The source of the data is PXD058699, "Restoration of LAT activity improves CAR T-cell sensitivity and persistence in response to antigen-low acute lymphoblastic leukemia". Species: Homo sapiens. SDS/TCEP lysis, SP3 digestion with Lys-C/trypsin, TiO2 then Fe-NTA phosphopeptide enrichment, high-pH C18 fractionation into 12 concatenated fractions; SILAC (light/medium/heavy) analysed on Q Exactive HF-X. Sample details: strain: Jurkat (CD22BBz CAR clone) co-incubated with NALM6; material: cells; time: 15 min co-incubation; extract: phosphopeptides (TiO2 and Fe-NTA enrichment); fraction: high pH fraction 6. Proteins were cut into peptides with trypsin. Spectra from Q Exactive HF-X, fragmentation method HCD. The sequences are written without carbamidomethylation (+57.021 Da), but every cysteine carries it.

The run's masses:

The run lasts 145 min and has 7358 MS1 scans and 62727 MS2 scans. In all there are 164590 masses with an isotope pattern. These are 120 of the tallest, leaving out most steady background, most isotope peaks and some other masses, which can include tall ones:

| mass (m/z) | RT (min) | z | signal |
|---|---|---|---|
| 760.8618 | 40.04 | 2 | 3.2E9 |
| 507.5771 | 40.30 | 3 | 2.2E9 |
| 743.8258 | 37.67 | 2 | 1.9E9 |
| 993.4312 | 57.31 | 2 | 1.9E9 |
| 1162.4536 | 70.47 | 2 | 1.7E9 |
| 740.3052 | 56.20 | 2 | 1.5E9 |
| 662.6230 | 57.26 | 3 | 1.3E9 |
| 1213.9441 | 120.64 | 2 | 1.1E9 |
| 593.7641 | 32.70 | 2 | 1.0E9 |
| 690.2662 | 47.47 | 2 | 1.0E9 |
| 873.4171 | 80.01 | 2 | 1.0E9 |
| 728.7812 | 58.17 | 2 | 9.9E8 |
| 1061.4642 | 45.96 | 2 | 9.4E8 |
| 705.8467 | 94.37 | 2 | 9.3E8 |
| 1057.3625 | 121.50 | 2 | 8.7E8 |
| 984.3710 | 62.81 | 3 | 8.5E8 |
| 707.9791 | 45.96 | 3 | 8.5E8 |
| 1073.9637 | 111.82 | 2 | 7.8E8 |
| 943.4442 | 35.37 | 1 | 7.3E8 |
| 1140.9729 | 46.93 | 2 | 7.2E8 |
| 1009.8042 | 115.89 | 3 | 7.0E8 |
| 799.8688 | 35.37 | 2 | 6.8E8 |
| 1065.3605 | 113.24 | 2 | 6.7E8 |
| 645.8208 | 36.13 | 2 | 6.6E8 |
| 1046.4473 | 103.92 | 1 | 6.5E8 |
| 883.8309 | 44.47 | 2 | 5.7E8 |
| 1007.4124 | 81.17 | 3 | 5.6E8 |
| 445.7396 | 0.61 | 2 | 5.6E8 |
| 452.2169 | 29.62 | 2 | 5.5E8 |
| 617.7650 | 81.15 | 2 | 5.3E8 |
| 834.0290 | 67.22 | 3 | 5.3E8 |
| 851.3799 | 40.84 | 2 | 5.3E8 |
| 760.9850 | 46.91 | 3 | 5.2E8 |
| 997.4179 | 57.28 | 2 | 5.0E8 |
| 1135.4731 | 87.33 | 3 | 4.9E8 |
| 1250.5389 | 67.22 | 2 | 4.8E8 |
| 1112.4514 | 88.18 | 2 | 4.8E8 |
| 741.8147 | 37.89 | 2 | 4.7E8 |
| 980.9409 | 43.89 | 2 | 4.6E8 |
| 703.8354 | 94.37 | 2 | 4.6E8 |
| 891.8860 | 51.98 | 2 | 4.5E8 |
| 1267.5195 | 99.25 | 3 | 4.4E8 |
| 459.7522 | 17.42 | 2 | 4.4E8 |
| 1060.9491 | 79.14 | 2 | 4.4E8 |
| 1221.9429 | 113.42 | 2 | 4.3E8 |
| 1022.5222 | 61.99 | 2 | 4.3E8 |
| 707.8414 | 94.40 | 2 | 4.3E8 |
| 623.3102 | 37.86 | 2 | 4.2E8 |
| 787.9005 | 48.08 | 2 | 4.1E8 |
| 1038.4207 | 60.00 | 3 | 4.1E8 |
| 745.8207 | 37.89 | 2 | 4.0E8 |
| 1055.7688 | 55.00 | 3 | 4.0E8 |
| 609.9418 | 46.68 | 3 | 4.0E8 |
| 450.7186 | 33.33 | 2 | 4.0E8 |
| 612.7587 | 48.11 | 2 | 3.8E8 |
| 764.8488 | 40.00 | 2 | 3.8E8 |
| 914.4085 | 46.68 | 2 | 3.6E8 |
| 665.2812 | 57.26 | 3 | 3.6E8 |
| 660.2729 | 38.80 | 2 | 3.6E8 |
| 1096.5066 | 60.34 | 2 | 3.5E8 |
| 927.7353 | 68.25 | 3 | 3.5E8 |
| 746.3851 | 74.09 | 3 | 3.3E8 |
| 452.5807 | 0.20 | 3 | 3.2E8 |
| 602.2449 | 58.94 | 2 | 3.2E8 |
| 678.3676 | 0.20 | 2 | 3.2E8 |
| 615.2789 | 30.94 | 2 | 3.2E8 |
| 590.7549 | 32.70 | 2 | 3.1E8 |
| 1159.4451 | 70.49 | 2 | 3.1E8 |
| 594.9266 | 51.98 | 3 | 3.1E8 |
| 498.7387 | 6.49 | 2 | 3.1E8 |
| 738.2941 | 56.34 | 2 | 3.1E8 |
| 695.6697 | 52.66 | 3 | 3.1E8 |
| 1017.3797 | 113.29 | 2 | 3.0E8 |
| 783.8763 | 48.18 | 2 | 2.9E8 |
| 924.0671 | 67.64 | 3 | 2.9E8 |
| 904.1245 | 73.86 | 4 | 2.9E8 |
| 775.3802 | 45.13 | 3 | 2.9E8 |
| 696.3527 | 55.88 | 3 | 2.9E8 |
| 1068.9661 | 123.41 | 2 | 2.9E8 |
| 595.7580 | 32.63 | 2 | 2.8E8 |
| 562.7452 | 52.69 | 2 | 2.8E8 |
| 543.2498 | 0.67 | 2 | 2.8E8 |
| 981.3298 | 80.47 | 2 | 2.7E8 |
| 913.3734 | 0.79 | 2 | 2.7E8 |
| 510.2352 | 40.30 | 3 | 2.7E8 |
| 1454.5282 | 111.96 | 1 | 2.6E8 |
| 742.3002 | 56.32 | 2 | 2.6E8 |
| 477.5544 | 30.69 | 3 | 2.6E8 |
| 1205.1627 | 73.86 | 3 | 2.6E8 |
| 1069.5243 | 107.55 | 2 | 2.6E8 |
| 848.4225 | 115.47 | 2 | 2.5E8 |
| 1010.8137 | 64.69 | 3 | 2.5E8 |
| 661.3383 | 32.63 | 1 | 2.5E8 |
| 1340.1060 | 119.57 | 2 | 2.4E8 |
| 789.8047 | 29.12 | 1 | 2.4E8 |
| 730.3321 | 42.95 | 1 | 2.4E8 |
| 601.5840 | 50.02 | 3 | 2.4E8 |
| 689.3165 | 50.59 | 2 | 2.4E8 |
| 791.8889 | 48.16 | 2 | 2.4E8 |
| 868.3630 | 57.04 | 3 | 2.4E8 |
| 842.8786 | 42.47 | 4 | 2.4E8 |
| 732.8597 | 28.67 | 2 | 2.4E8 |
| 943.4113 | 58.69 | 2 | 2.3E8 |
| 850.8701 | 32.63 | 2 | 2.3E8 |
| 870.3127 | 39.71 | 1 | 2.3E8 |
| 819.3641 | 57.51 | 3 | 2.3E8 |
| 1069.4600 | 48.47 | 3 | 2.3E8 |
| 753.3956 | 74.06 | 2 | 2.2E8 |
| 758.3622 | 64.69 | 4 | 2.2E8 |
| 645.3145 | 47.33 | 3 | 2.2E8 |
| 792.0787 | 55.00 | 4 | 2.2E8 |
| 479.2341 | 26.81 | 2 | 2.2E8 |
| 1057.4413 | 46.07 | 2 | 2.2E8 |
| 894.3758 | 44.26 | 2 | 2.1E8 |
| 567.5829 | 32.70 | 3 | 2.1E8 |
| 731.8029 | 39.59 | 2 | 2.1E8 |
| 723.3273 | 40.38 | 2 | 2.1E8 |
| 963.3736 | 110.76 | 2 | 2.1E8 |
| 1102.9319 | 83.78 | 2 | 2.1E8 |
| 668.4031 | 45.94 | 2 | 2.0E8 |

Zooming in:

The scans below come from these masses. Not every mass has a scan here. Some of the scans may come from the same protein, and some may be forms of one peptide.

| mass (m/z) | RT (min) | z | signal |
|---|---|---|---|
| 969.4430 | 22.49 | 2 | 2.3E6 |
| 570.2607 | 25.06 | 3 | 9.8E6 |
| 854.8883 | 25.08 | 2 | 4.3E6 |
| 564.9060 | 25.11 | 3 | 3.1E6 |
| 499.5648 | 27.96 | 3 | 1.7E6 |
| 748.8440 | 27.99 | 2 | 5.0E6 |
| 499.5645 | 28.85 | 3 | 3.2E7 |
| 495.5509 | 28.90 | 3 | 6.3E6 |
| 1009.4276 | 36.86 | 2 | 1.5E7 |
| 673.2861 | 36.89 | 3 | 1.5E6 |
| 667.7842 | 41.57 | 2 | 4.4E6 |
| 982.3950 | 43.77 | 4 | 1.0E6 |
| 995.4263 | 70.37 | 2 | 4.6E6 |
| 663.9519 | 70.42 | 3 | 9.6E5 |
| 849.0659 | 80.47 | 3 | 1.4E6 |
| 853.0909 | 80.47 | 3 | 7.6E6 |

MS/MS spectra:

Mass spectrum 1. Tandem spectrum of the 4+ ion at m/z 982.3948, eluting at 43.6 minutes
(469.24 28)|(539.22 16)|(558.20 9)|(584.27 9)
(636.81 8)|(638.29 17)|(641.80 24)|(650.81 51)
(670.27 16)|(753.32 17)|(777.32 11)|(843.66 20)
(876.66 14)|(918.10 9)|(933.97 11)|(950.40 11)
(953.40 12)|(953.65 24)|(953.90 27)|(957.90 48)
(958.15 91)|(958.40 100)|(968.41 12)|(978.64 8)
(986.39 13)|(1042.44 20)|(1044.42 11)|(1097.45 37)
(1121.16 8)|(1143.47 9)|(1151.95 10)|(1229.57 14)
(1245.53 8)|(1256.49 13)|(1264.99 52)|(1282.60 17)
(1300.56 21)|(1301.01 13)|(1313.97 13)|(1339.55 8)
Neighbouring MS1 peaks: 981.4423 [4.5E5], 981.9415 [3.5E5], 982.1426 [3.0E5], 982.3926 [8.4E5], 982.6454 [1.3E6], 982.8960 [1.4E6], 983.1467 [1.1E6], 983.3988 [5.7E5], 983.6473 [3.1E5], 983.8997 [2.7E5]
Likeliest peptide: GSQEHVDSQEK[+4.0251]APETDDS[+79.9663]FSDVDCHSNQEDTGCK[+4.0251]
Estimated probability: 0.45
Could also be: GSQEHVDSQEK[+4.0251]APETDDSFS[+79.9663]DVDCHSNQEDTGCK[+4.0251] (0.40); GSQEHVDSQEK[+4.0251]APET[+79.9663]DDSFSDVDCHSNQEDTGCK[+4.0251] (0.05)
Ion assignments (best match): y4 469.24; b5 539.22; internal PETDD 558.20; y5 584.27; b6 638.29; b12-H2O^2 641.80; b12^2 650.81; y11^2 670.27; b7 753.32; y13^2 777.32; b9-H2O 950.40; precursor-H3PO4^4 957.90; precursor-H3PO4^4 iso1 958.15; precursor-H3PO4^4 iso2 958.40; b9 968.41; y17-H3PO4^2 986.39; y9 1042.44; b10 1097.45; y20-H3PO4^2 1151.95; b11 1229.57; b23-H3PO4^2 1245.53; y22-H3PO4^2 1264.99; b12-H2O 1282.60; y22^2 1313.97

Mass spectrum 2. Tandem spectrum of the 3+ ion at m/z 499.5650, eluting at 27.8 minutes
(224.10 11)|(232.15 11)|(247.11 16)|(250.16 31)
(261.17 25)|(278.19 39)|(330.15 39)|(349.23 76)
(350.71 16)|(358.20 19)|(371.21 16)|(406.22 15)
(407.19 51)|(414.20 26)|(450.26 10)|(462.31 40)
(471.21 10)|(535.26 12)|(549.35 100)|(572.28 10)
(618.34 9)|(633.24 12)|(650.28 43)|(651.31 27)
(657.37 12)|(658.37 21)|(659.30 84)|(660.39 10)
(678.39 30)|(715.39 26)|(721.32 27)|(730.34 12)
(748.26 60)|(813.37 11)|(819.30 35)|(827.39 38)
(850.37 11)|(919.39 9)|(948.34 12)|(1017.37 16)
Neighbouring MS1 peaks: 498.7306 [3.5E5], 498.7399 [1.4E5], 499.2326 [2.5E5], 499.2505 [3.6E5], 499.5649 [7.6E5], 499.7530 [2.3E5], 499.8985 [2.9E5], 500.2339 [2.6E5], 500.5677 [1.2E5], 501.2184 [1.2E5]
Likeliest peptide: R[+6.0201]SS[+79.9663]SEDAESLAPR[+6.0201]
Estimated probability: 0.55
Could also be: R[+6.0201]SSS[+79.9663]EDAESLAPR[+6.0201] (0.30); R[+6.0201]S[+79.9663]SSEDAESLAPR[+6.0201] (0.15)
Ion assignments (best match): b2-H2O 232.15; b2 250.16; y2-NH3 261.17; y2 278.19; y3 349.23; b4-H3PO4 406.22; y4 462.31; b5-H3PO4 535.26; y5 549.35; b5 633.24; b6-H3PO4 650.28; y6 678.39; b7-H3PO4 721.32; b6 748.26; b7 819.30; b8-H3PO4 850.37; b8 948.34; b9-H2O 1017.37

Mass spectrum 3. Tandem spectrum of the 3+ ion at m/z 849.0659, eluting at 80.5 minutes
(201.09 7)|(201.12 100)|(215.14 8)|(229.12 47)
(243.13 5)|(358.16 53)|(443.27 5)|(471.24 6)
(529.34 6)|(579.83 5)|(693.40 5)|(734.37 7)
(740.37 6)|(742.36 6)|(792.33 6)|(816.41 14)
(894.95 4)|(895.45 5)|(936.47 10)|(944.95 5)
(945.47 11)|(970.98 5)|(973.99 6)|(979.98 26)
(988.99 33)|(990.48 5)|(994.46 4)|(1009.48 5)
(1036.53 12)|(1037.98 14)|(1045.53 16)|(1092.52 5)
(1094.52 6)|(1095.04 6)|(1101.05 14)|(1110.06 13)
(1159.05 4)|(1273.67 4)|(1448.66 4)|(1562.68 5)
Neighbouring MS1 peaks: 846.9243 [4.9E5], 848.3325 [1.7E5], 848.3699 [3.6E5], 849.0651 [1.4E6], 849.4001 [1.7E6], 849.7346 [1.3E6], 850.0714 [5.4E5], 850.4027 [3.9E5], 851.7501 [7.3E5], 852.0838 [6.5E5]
Likeliest peptide: DIEISTEEEKDTGDLKDS[+79.9663]SLLK
Estimated probability: 0.45
Could also be: DIEISTEEEKDTGDLKDSS[+79.9663]LLK (0.45)
Ion assignments (best match): a2 201.12; internal IE-CO 215.14; b2 229.12; internal IE 243.13; b3 358.16; y8-H3PO4^2 443.27; b4 471.24; y5-H3PO4 529.34; y11-H3PO4^2 579.83; precursor-H3PO4^3 816.41; y16-H3PO4^2 894.95; y16-H3PO4^2 iso1 895.45; y17-H3PO4^2 945.47; y18-H3PO4^2 988.99; y17^2 994.46; y18^2 1037.98; y19-H3PO4^2 1045.53; y19^2 1094.52; y20-H3PO4^2 1110.06; y20^2 1159.05; y12-H3PO4 1273.67; b14 1562.68

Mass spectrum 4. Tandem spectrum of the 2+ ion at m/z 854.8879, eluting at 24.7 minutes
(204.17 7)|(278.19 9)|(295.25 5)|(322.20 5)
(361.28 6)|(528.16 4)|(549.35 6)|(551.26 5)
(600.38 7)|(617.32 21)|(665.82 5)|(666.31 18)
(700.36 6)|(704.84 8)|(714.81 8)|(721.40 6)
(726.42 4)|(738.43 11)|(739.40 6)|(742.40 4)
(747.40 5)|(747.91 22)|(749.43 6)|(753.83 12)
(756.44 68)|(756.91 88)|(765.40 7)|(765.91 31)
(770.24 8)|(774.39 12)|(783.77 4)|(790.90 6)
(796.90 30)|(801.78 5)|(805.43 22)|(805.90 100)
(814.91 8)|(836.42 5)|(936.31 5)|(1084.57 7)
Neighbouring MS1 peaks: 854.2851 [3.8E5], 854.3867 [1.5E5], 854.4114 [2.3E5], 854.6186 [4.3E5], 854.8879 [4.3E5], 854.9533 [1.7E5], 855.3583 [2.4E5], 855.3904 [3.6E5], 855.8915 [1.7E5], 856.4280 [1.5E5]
Likeliest peptide: K[+4.0251]R[+6.0201]S[+79.9663]SS[+79.9663]EDAESLAPR[+6.0201]
Estimated probability: 0.20
Could also be: K[+4.0251]R[+6.0201]S[+79.9663]S[+79.9663]SEDAESLAPR[+6.0201] (0.15); K[+4.0251]R[+6.0201]SS[+79.9663]S[+79.9663]EDAESLAPR[+6.0201] (0.10)
Ion assignments (best match): y2 278.19; b2 295.25; y5 549.35; y7 749.43; precursor-H3PO4^2 805.90

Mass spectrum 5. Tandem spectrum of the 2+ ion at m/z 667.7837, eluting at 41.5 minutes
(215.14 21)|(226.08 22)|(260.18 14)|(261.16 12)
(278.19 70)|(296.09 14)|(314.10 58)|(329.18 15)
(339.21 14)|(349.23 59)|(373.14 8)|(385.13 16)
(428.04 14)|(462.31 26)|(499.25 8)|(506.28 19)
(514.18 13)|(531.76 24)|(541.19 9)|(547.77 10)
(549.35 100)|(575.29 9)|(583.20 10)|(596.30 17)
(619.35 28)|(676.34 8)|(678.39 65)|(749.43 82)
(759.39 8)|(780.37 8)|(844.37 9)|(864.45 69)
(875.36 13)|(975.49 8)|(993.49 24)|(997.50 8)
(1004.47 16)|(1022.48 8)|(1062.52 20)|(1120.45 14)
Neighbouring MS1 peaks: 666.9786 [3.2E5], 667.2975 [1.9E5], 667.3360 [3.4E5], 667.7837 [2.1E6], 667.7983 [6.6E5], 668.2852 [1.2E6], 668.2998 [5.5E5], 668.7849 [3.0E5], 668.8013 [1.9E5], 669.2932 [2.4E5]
Likeliest peptide: SSS[+79.9663]EDAESLAPR[+6.0201]
Estimated probability: 0.95
Ion assignments: y2-H2O 260.18; y2-NH3 261.16; y2 278.19; y3 349.23; b4-H3PO4 373.14; y4 462.31; y10-H3PO4^2 531.76; y5 549.35; y6 678.39; y7 749.43; y8 864.45; y9-H2O 975.49; y9 993.49; y10-H3PO4 1062.52

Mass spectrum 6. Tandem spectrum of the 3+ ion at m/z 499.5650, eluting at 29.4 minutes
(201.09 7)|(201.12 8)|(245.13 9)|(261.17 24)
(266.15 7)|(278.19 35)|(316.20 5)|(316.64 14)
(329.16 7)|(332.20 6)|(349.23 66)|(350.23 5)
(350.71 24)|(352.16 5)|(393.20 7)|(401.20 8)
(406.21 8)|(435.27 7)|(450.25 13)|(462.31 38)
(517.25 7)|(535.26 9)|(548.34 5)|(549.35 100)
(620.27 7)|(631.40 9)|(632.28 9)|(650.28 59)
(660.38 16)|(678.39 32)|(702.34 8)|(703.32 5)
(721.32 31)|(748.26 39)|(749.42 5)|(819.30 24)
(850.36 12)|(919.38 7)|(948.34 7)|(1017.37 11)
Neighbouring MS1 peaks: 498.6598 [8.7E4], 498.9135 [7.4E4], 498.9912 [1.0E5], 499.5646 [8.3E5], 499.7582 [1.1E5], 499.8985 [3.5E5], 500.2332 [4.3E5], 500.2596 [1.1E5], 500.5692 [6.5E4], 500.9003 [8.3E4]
Likeliest peptide: R[+6.0201]SSS[+79.9663]EDAESLAPR[+6.0201]
Estimated probability: 0.40
Could also be: R[+6.0201]SS[+79.9663]SEDAESLAPR[+6.0201] (0.30); R[+6.0201]S[+79.9663]SSEDAESLAPR[+6.0201] (0.30)
Ion assignments (best match): internal AE 201.09; internal SL 201.12; y2-NH3 261.17; y2 278.19; y3-NH3 332.20; y3 349.23; internal AESL 401.20; b4-H3PO4 406.21; y4 462.31; b5-H3PO4 535.26; y5 549.35; b6-H3PO4 650.28; y6-H2O 660.38; y6 678.39; b7-H3PO4 721.32; b6 748.26; y7 749.42; b7 819.30; b8-H3PO4 850.36; b8 948.34; b9-H2O 1017.37

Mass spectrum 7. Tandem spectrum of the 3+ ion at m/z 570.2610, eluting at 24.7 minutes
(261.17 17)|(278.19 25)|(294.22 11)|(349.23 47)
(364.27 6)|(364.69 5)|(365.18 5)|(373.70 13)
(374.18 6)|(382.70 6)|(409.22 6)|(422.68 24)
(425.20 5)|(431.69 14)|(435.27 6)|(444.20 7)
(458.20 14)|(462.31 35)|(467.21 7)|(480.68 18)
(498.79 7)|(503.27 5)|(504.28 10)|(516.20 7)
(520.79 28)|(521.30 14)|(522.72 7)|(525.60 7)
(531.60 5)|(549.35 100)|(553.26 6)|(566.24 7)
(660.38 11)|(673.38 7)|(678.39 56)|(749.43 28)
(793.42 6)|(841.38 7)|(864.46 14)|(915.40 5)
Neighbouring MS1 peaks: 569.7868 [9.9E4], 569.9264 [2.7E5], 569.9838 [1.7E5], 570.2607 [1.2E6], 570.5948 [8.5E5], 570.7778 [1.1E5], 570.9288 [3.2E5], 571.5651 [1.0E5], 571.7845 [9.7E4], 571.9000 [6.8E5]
Likeliest peptide: K[+4.0251]R[+6.0201]S[+79.9663]S[+79.9663]SEDAESLAPR[+6.0201]
Estimated probability: 0.45
Could also be: K[+4.0251]R[+6.0201]S[+79.9663]SS[+79.9663]EDAESLAPR[+6.0201] (0.40); K[+4.0251]R[+6.0201]SS[+79.9663]S[+79.9663]EDAESLAPR[+6.0201] (0.15)
Ion assignments (best match): y2-NH3 261.17; y2 278.19; y3 349.23; b3-H3PO4 364.27; b6-H3PO4^2 374.18; b7-H3PO4^2 431.69; y4 462.31; b8-H3PO4^2 467.21; b7^2 480.68; b8^2 516.20; y5 549.35; y6-H2O 660.38; y6 678.39; y7 749.43; y8 864.46

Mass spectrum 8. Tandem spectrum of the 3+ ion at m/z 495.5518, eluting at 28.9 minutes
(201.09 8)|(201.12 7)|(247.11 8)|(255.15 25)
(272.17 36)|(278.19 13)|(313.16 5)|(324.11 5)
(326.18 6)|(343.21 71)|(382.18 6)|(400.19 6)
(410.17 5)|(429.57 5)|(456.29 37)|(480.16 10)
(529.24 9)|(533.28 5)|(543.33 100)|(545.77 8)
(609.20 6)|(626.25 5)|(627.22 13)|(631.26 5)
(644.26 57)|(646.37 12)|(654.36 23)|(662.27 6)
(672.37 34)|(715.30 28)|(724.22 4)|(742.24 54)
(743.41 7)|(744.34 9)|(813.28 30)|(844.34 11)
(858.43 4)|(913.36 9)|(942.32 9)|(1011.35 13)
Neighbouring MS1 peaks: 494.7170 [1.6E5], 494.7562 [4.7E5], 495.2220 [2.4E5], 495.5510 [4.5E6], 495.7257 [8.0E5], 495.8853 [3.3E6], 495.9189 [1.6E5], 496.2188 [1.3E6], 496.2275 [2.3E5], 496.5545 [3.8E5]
Likeliest peptide: RS[+79.9663]SSEDAESLAPR
Estimated probability: 0.80
Could also be: RSS[+79.9663]SEDAESLAPR (0.20)
Ion assignments (best match): internal AE 201.09; internal SL 201.12; y2-NH3 255.15; y2 272.17; b3-H3PO4 313.16; b2 324.11; y3-NH3 326.18; y3 343.21; b4-H3PO4 400.19; y4 456.29; b4-H2O 480.16; b5-H3PO4 529.24; y5 543.33; b5-H2O 609.20; b5 627.22; b6-H3PO4 644.26; y6-H2O 654.36; y6 672.37; b7-H3PO4 715.30; b6 742.24; y7 743.41; b7 813.28; b8-H3PO4 844.34; y8 858.43; b8 942.32; b9-H2O 1011.35

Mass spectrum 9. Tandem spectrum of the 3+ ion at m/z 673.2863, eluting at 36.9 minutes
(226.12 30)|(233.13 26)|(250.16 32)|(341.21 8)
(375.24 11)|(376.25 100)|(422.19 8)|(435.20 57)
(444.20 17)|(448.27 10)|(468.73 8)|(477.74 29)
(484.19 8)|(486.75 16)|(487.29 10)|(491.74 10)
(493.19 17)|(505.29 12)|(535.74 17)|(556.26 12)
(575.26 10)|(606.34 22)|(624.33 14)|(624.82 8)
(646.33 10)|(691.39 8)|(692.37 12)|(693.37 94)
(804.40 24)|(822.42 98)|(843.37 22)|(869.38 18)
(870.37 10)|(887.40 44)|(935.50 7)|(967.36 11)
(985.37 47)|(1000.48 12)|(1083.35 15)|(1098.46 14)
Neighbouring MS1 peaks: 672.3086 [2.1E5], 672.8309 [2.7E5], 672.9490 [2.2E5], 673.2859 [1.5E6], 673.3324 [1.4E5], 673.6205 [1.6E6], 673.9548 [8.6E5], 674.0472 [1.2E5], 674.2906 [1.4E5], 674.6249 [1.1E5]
Likeliest peptide: SR[+6.0201]PTS[+79.9663]EGS[+79.9663]DIESTEPQK[+4.0251]
Estimated probability: 0.85
Could also be: SR[+6.0201]PT[+79.9663]SEGS[+79.9663]DIESTEPQK[+4.0251] (0.10)
Ion assignments (best match): internal PQ 226.12; b2-NH3 233.13; b2 250.16; y3 376.25; y4-H2O 487.29; b9-H3PO4^2 493.19; y4 505.29; y5 606.34; b6-H3PO4 646.33; y6 693.37; y7-H2O 804.40; y7 822.42; y8 935.50; b9-H3PO4 985.37; b9 1083.35; b10-H3PO4 1098.46

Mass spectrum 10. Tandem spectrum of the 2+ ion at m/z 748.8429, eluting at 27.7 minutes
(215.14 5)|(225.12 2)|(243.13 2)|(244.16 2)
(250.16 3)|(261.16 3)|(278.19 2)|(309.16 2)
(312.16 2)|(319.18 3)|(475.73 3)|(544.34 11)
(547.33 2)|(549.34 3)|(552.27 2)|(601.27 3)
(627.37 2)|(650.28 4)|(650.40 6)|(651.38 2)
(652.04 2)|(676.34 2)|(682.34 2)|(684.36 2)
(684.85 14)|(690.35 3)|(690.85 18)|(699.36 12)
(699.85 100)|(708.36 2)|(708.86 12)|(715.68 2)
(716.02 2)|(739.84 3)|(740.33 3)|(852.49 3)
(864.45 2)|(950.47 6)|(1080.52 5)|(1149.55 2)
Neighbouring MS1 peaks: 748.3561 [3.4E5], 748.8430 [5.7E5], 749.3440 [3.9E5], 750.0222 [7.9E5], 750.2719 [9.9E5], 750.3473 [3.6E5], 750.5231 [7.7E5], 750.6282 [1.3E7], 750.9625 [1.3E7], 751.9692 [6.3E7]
Compared with scan 5, this peptide measures about 162.12 Da heavier. Shared peaks include that scan's y2, y5 and y8.
Likeliest peptide: R[+6.0201]SS[+79.9663]SEDAESLAPR[+6.0201]
Estimated probability: 0.75
Ion assignments: b2 250.16; y2-NH3 261.16; y2 278.19; b3-H3PO4 319.18; y5 549.34; b6-H3PO4 650.28; precursor-H3PO4^2 699.85; precursor-H2O^2 739.84; precursor-NH3^2 740.33; y8 864.45; y10 1080.52; y11-H3PO4 1149.55

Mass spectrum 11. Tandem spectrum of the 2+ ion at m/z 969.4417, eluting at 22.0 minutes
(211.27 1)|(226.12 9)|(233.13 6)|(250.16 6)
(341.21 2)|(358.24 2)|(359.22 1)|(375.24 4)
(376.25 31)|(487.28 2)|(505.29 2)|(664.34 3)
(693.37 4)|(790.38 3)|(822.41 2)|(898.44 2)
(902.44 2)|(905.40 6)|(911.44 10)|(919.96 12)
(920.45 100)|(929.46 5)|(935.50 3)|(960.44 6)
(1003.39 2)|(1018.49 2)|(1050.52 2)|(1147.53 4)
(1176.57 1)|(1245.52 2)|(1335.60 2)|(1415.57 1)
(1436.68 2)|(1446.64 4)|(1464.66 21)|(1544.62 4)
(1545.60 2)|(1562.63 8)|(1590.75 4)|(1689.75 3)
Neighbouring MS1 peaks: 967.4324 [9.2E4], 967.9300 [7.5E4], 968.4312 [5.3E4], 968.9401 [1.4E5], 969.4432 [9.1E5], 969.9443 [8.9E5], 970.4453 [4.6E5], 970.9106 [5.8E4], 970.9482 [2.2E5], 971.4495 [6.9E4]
Compared with scan 9, this peptide measures about 79.97 Da lighter. Recurring here: that scan's b2, y3, y4, y6, y7 and y8.
Likeliest peptide: SR[+6.0201]PTSEGS[+79.9663]DIESTEPQK[+4.0251]
Estimated probability: 0.98
Ion assignments: internal PQ 226.12; b2-NH3 233.13; b2 250.16; y3-H2O 358.24; y3-NH3 359.22; y3 376.25; y4-H2O 487.28; y4 505.29; b6 664.34; y6 693.37; b8-H3PO4 790.38; y7 822.41; b9-H3PO4 905.40; precursor-H3PO4^2 920.45; y8 935.50; precursor-H2O^2 960.44; b10-H3PO4 1018.49; y9 1050.52; b11-H3PO4 1147.53; y11-H3PO4 1176.57; b11 1245.52; b13-H3PO4 1335.60; b13-H2O 1415.57; b14-H3PO4 1464.66; b14-H2O 1544.62; b14-NH3 1545.60; b14 1562.63; y15-H3PO4 1590.75

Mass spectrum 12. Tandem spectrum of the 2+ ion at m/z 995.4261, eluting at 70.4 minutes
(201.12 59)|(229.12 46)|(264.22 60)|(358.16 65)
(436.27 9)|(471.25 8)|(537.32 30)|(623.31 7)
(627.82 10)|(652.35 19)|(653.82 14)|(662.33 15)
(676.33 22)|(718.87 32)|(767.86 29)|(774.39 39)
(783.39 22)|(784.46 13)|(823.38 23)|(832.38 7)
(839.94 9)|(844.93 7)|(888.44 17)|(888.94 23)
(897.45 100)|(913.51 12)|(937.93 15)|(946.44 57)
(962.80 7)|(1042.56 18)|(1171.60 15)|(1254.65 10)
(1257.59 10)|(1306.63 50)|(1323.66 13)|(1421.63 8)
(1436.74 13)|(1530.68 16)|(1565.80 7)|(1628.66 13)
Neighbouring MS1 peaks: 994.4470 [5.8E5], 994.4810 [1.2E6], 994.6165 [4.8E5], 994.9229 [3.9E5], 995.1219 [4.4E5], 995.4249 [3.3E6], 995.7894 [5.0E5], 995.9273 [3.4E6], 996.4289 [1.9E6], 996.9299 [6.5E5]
Likeliest peptide: DIEIS[+79.9663]T[+79.9663]EEEK[+4.0251]DTGDLK[+4.0251]
Estimated probability: 0.99
Ion assignments: a2 201.12; b2 229.12; y2 264.22; b3 358.16; y4 436.27; b4 471.25; y5 537.32; y11-H3PO4^2 627.82; y6 652.35; y13-H3PO4^2 767.86; y7 784.46; y14-H3PO4^2 832.38; y8 913.51; precursor-H3PO4^2 946.44; y9 1042.56; y10 1171.60; y12-H3PO4 1421.63; b14-H3PO4 1628.66

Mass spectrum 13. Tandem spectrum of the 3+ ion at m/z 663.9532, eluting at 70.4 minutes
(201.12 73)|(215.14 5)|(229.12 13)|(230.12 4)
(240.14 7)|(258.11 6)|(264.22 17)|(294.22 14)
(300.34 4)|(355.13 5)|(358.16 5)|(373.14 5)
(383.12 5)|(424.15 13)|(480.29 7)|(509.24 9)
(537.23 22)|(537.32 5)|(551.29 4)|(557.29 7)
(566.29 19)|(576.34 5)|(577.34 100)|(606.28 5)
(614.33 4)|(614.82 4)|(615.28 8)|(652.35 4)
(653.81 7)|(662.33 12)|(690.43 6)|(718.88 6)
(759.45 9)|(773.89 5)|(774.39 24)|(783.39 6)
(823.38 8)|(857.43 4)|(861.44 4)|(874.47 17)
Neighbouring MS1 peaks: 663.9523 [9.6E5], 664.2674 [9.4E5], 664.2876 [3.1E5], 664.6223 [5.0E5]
The same neutral mass as scan 12, at another charge and at about the same time. The peaks in common include that scan's b2, b3, y2, y5 and y6.
Likeliest peptide: DIEIS[+79.9663]T[+79.9663]EEEK[+4.0251]DTGDLK[+4.0251]
Estimated probability: 0.55
Could also be: DIEIS[+79.9663]TEEEK[+4.0251]DT[+79.9663]GDLK[+4.0251] (0.05)
Ion assignments (best match): a2 201.12; b2 229.12; y2 264.22; b3 358.16; y5 537.32; y6 652.35

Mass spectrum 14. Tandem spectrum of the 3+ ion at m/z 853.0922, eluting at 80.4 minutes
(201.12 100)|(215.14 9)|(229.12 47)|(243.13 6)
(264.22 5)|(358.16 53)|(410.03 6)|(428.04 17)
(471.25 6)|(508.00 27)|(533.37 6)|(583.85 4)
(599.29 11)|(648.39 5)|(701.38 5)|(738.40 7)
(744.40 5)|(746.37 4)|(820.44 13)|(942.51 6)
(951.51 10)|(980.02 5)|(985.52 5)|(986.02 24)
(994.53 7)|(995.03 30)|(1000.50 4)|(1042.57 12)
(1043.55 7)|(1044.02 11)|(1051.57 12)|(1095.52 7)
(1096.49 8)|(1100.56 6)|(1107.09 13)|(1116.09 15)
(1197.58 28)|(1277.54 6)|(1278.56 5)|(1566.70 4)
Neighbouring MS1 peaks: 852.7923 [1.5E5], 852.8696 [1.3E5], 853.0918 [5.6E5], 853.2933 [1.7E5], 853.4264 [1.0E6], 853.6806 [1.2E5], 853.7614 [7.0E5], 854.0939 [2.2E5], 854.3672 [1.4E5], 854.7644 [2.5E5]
Likeliest peptide: DIEISTEEEK[+4.0251]DTGDLK[+4.0251]DSS[+79.9663]LLK[+4.0251]
Estimated probability: 0.45
Could also be: DIEISTEEEK[+4.0251]DTGDLK[+4.0251]DS[+79.9663]SLLK[+4.0251] (0.40)
Ion assignments (best match): a2 201.12; internal IE-CO 215.14; b2 229.12; internal IE 243.13; y2 264.22; b3 358.16; b4 471.25; y5-H3PO4 533.37; y11-H3PO4^2 583.85; y6-H3PO4 648.39; y6 746.37; precursor-H3PO4^3 820.44; y17-H3PO4^2 951.51; y18-H3PO4^2 995.03; y17^2 1000.50; y18^2 1044.02; y19-H3PO4^2 1051.57; y19^2 1100.56; y20-H3PO4^2 1116.09; b14 1566.70

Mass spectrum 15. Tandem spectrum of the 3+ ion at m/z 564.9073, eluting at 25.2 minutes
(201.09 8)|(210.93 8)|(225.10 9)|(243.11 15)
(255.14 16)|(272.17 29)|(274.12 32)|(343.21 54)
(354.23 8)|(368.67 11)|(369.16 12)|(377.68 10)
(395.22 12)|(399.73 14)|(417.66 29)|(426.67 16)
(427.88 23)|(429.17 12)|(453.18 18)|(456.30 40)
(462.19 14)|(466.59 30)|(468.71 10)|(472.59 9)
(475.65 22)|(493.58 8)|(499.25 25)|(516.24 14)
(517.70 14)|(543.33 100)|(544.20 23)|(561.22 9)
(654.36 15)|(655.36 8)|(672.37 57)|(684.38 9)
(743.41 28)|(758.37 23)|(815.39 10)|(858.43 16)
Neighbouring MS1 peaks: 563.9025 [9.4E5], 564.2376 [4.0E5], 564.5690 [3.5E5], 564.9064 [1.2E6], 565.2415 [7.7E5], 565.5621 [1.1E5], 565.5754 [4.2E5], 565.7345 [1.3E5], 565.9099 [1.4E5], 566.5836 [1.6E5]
Likeliest peptide: KRS[+79.9663]S[+79.9663]SEDAESLAPR
Estimated probability: 0.45
Could also be: KRS[+79.9663]SS[+79.9663]EDAESLAPR (0.40); KRSS[+79.9663]S[+79.9663]EDAESLAPR (0.15)
Ion assignments (best match): internal AE 201.09; y2-NH3 255.14; y2 272.17; y3 343.21; b3-H3PO4 354.23; b6-H3PO4^2 369.16; b7-H3PO4^2 426.67; y4 456.30; b8-H3PO4^2 462.19; b7^2 475.65; y5 543.33; y6-H2O 654.36; y6 672.37; y7 743.41; y8 858.43

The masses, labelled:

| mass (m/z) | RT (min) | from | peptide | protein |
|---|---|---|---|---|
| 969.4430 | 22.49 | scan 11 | SR[+6.0201]PTSEGS[+79.9663]DIESTEPQK[+4.0251] | LARP7 |
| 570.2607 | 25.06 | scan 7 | K[+4.0251]R[+6.0201]S[+79.9663]S[+79.9663]SEDAESLAPR[+6.0201] (site uncertain) | LARP7 |
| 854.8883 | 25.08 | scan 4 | K[+4.0251]R[+6.0201]S[+79.9663]SS[+79.9663]EDAESLAPR[+6.0201] (only a guess) | LARP7, if the peptide is right |
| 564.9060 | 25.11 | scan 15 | KRS[+79.9663]S[+79.9663]SEDAESLAPR (site uncertain) | LARP7 |
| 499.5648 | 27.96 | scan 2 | R[+6.0201]SS[+79.9663]SEDAESLAPR[+6.0201] (site uncertain) | LARP7 |
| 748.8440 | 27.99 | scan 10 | R[+6.0201]SS[+79.9663]SEDAESLAPR[+6.0201] (uncertain) | LARP7, if the peptide is right |
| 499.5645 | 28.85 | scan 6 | R[+6.0201]SSS[+79.9663]EDAESLAPR[+6.0201] (site uncertain) | LARP7 |
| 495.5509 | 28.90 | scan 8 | RS[+79.9663]SSEDAESLAPR (site uncertain) | LARP7 |
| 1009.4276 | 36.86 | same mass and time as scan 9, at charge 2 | SR[+6.0201]PTS[+79.9663]EGS[+79.9663]DIESTEPQK[+4.0251] (site uncertain) | LARP7 |
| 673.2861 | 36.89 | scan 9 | SR[+6.0201]PTS[+79.9663]EGS[+79.9663]DIESTEPQK[+4.0251] (site uncertain) | LARP7 |
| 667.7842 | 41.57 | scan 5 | SSS[+79.9663]EDAESLAPR[+6.0201] | LARP7 |
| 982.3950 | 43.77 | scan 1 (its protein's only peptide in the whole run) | GSQEHVDSQEK[+4.0251]APETDDS[+79.9663]FSDVDCHSNQEDTGCK[+4.0251] (site uncertain) | PMS2CL (rests on one peptide) |
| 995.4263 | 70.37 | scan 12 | DIEIS[+79.9663]T[+79.9663]EEEK[+4.0251]DTGDLK[+4.0251] | LARP7 |
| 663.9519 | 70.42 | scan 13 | DIEIS[+79.9663]T[+79.9663]EEEK[+4.0251]DTGDLK[+4.0251] (uncertain) | LARP7, if the peptide is right |
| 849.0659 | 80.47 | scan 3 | DIEISTEEEKDTGDLKDS[+79.9663]SLLK (site uncertain) | LARP7 |
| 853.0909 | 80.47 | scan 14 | DIEISTEEEK[+4.0251]DTGDLK[+4.0251]DSS[+79.9663]LLK[+4.0251] (site uncertain) | LARP7 |

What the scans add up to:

- Scans 2, 3, 5, 6, 7, 8, 9, 11, 12, 14 and 15: 6 peptides of La-related protein 7 (LARP7, Q4G0J3). These scans cover residues 254-270, 296-309 and 333-354 of its 582 residues. Scans 4, 10 and 13 may belong here too.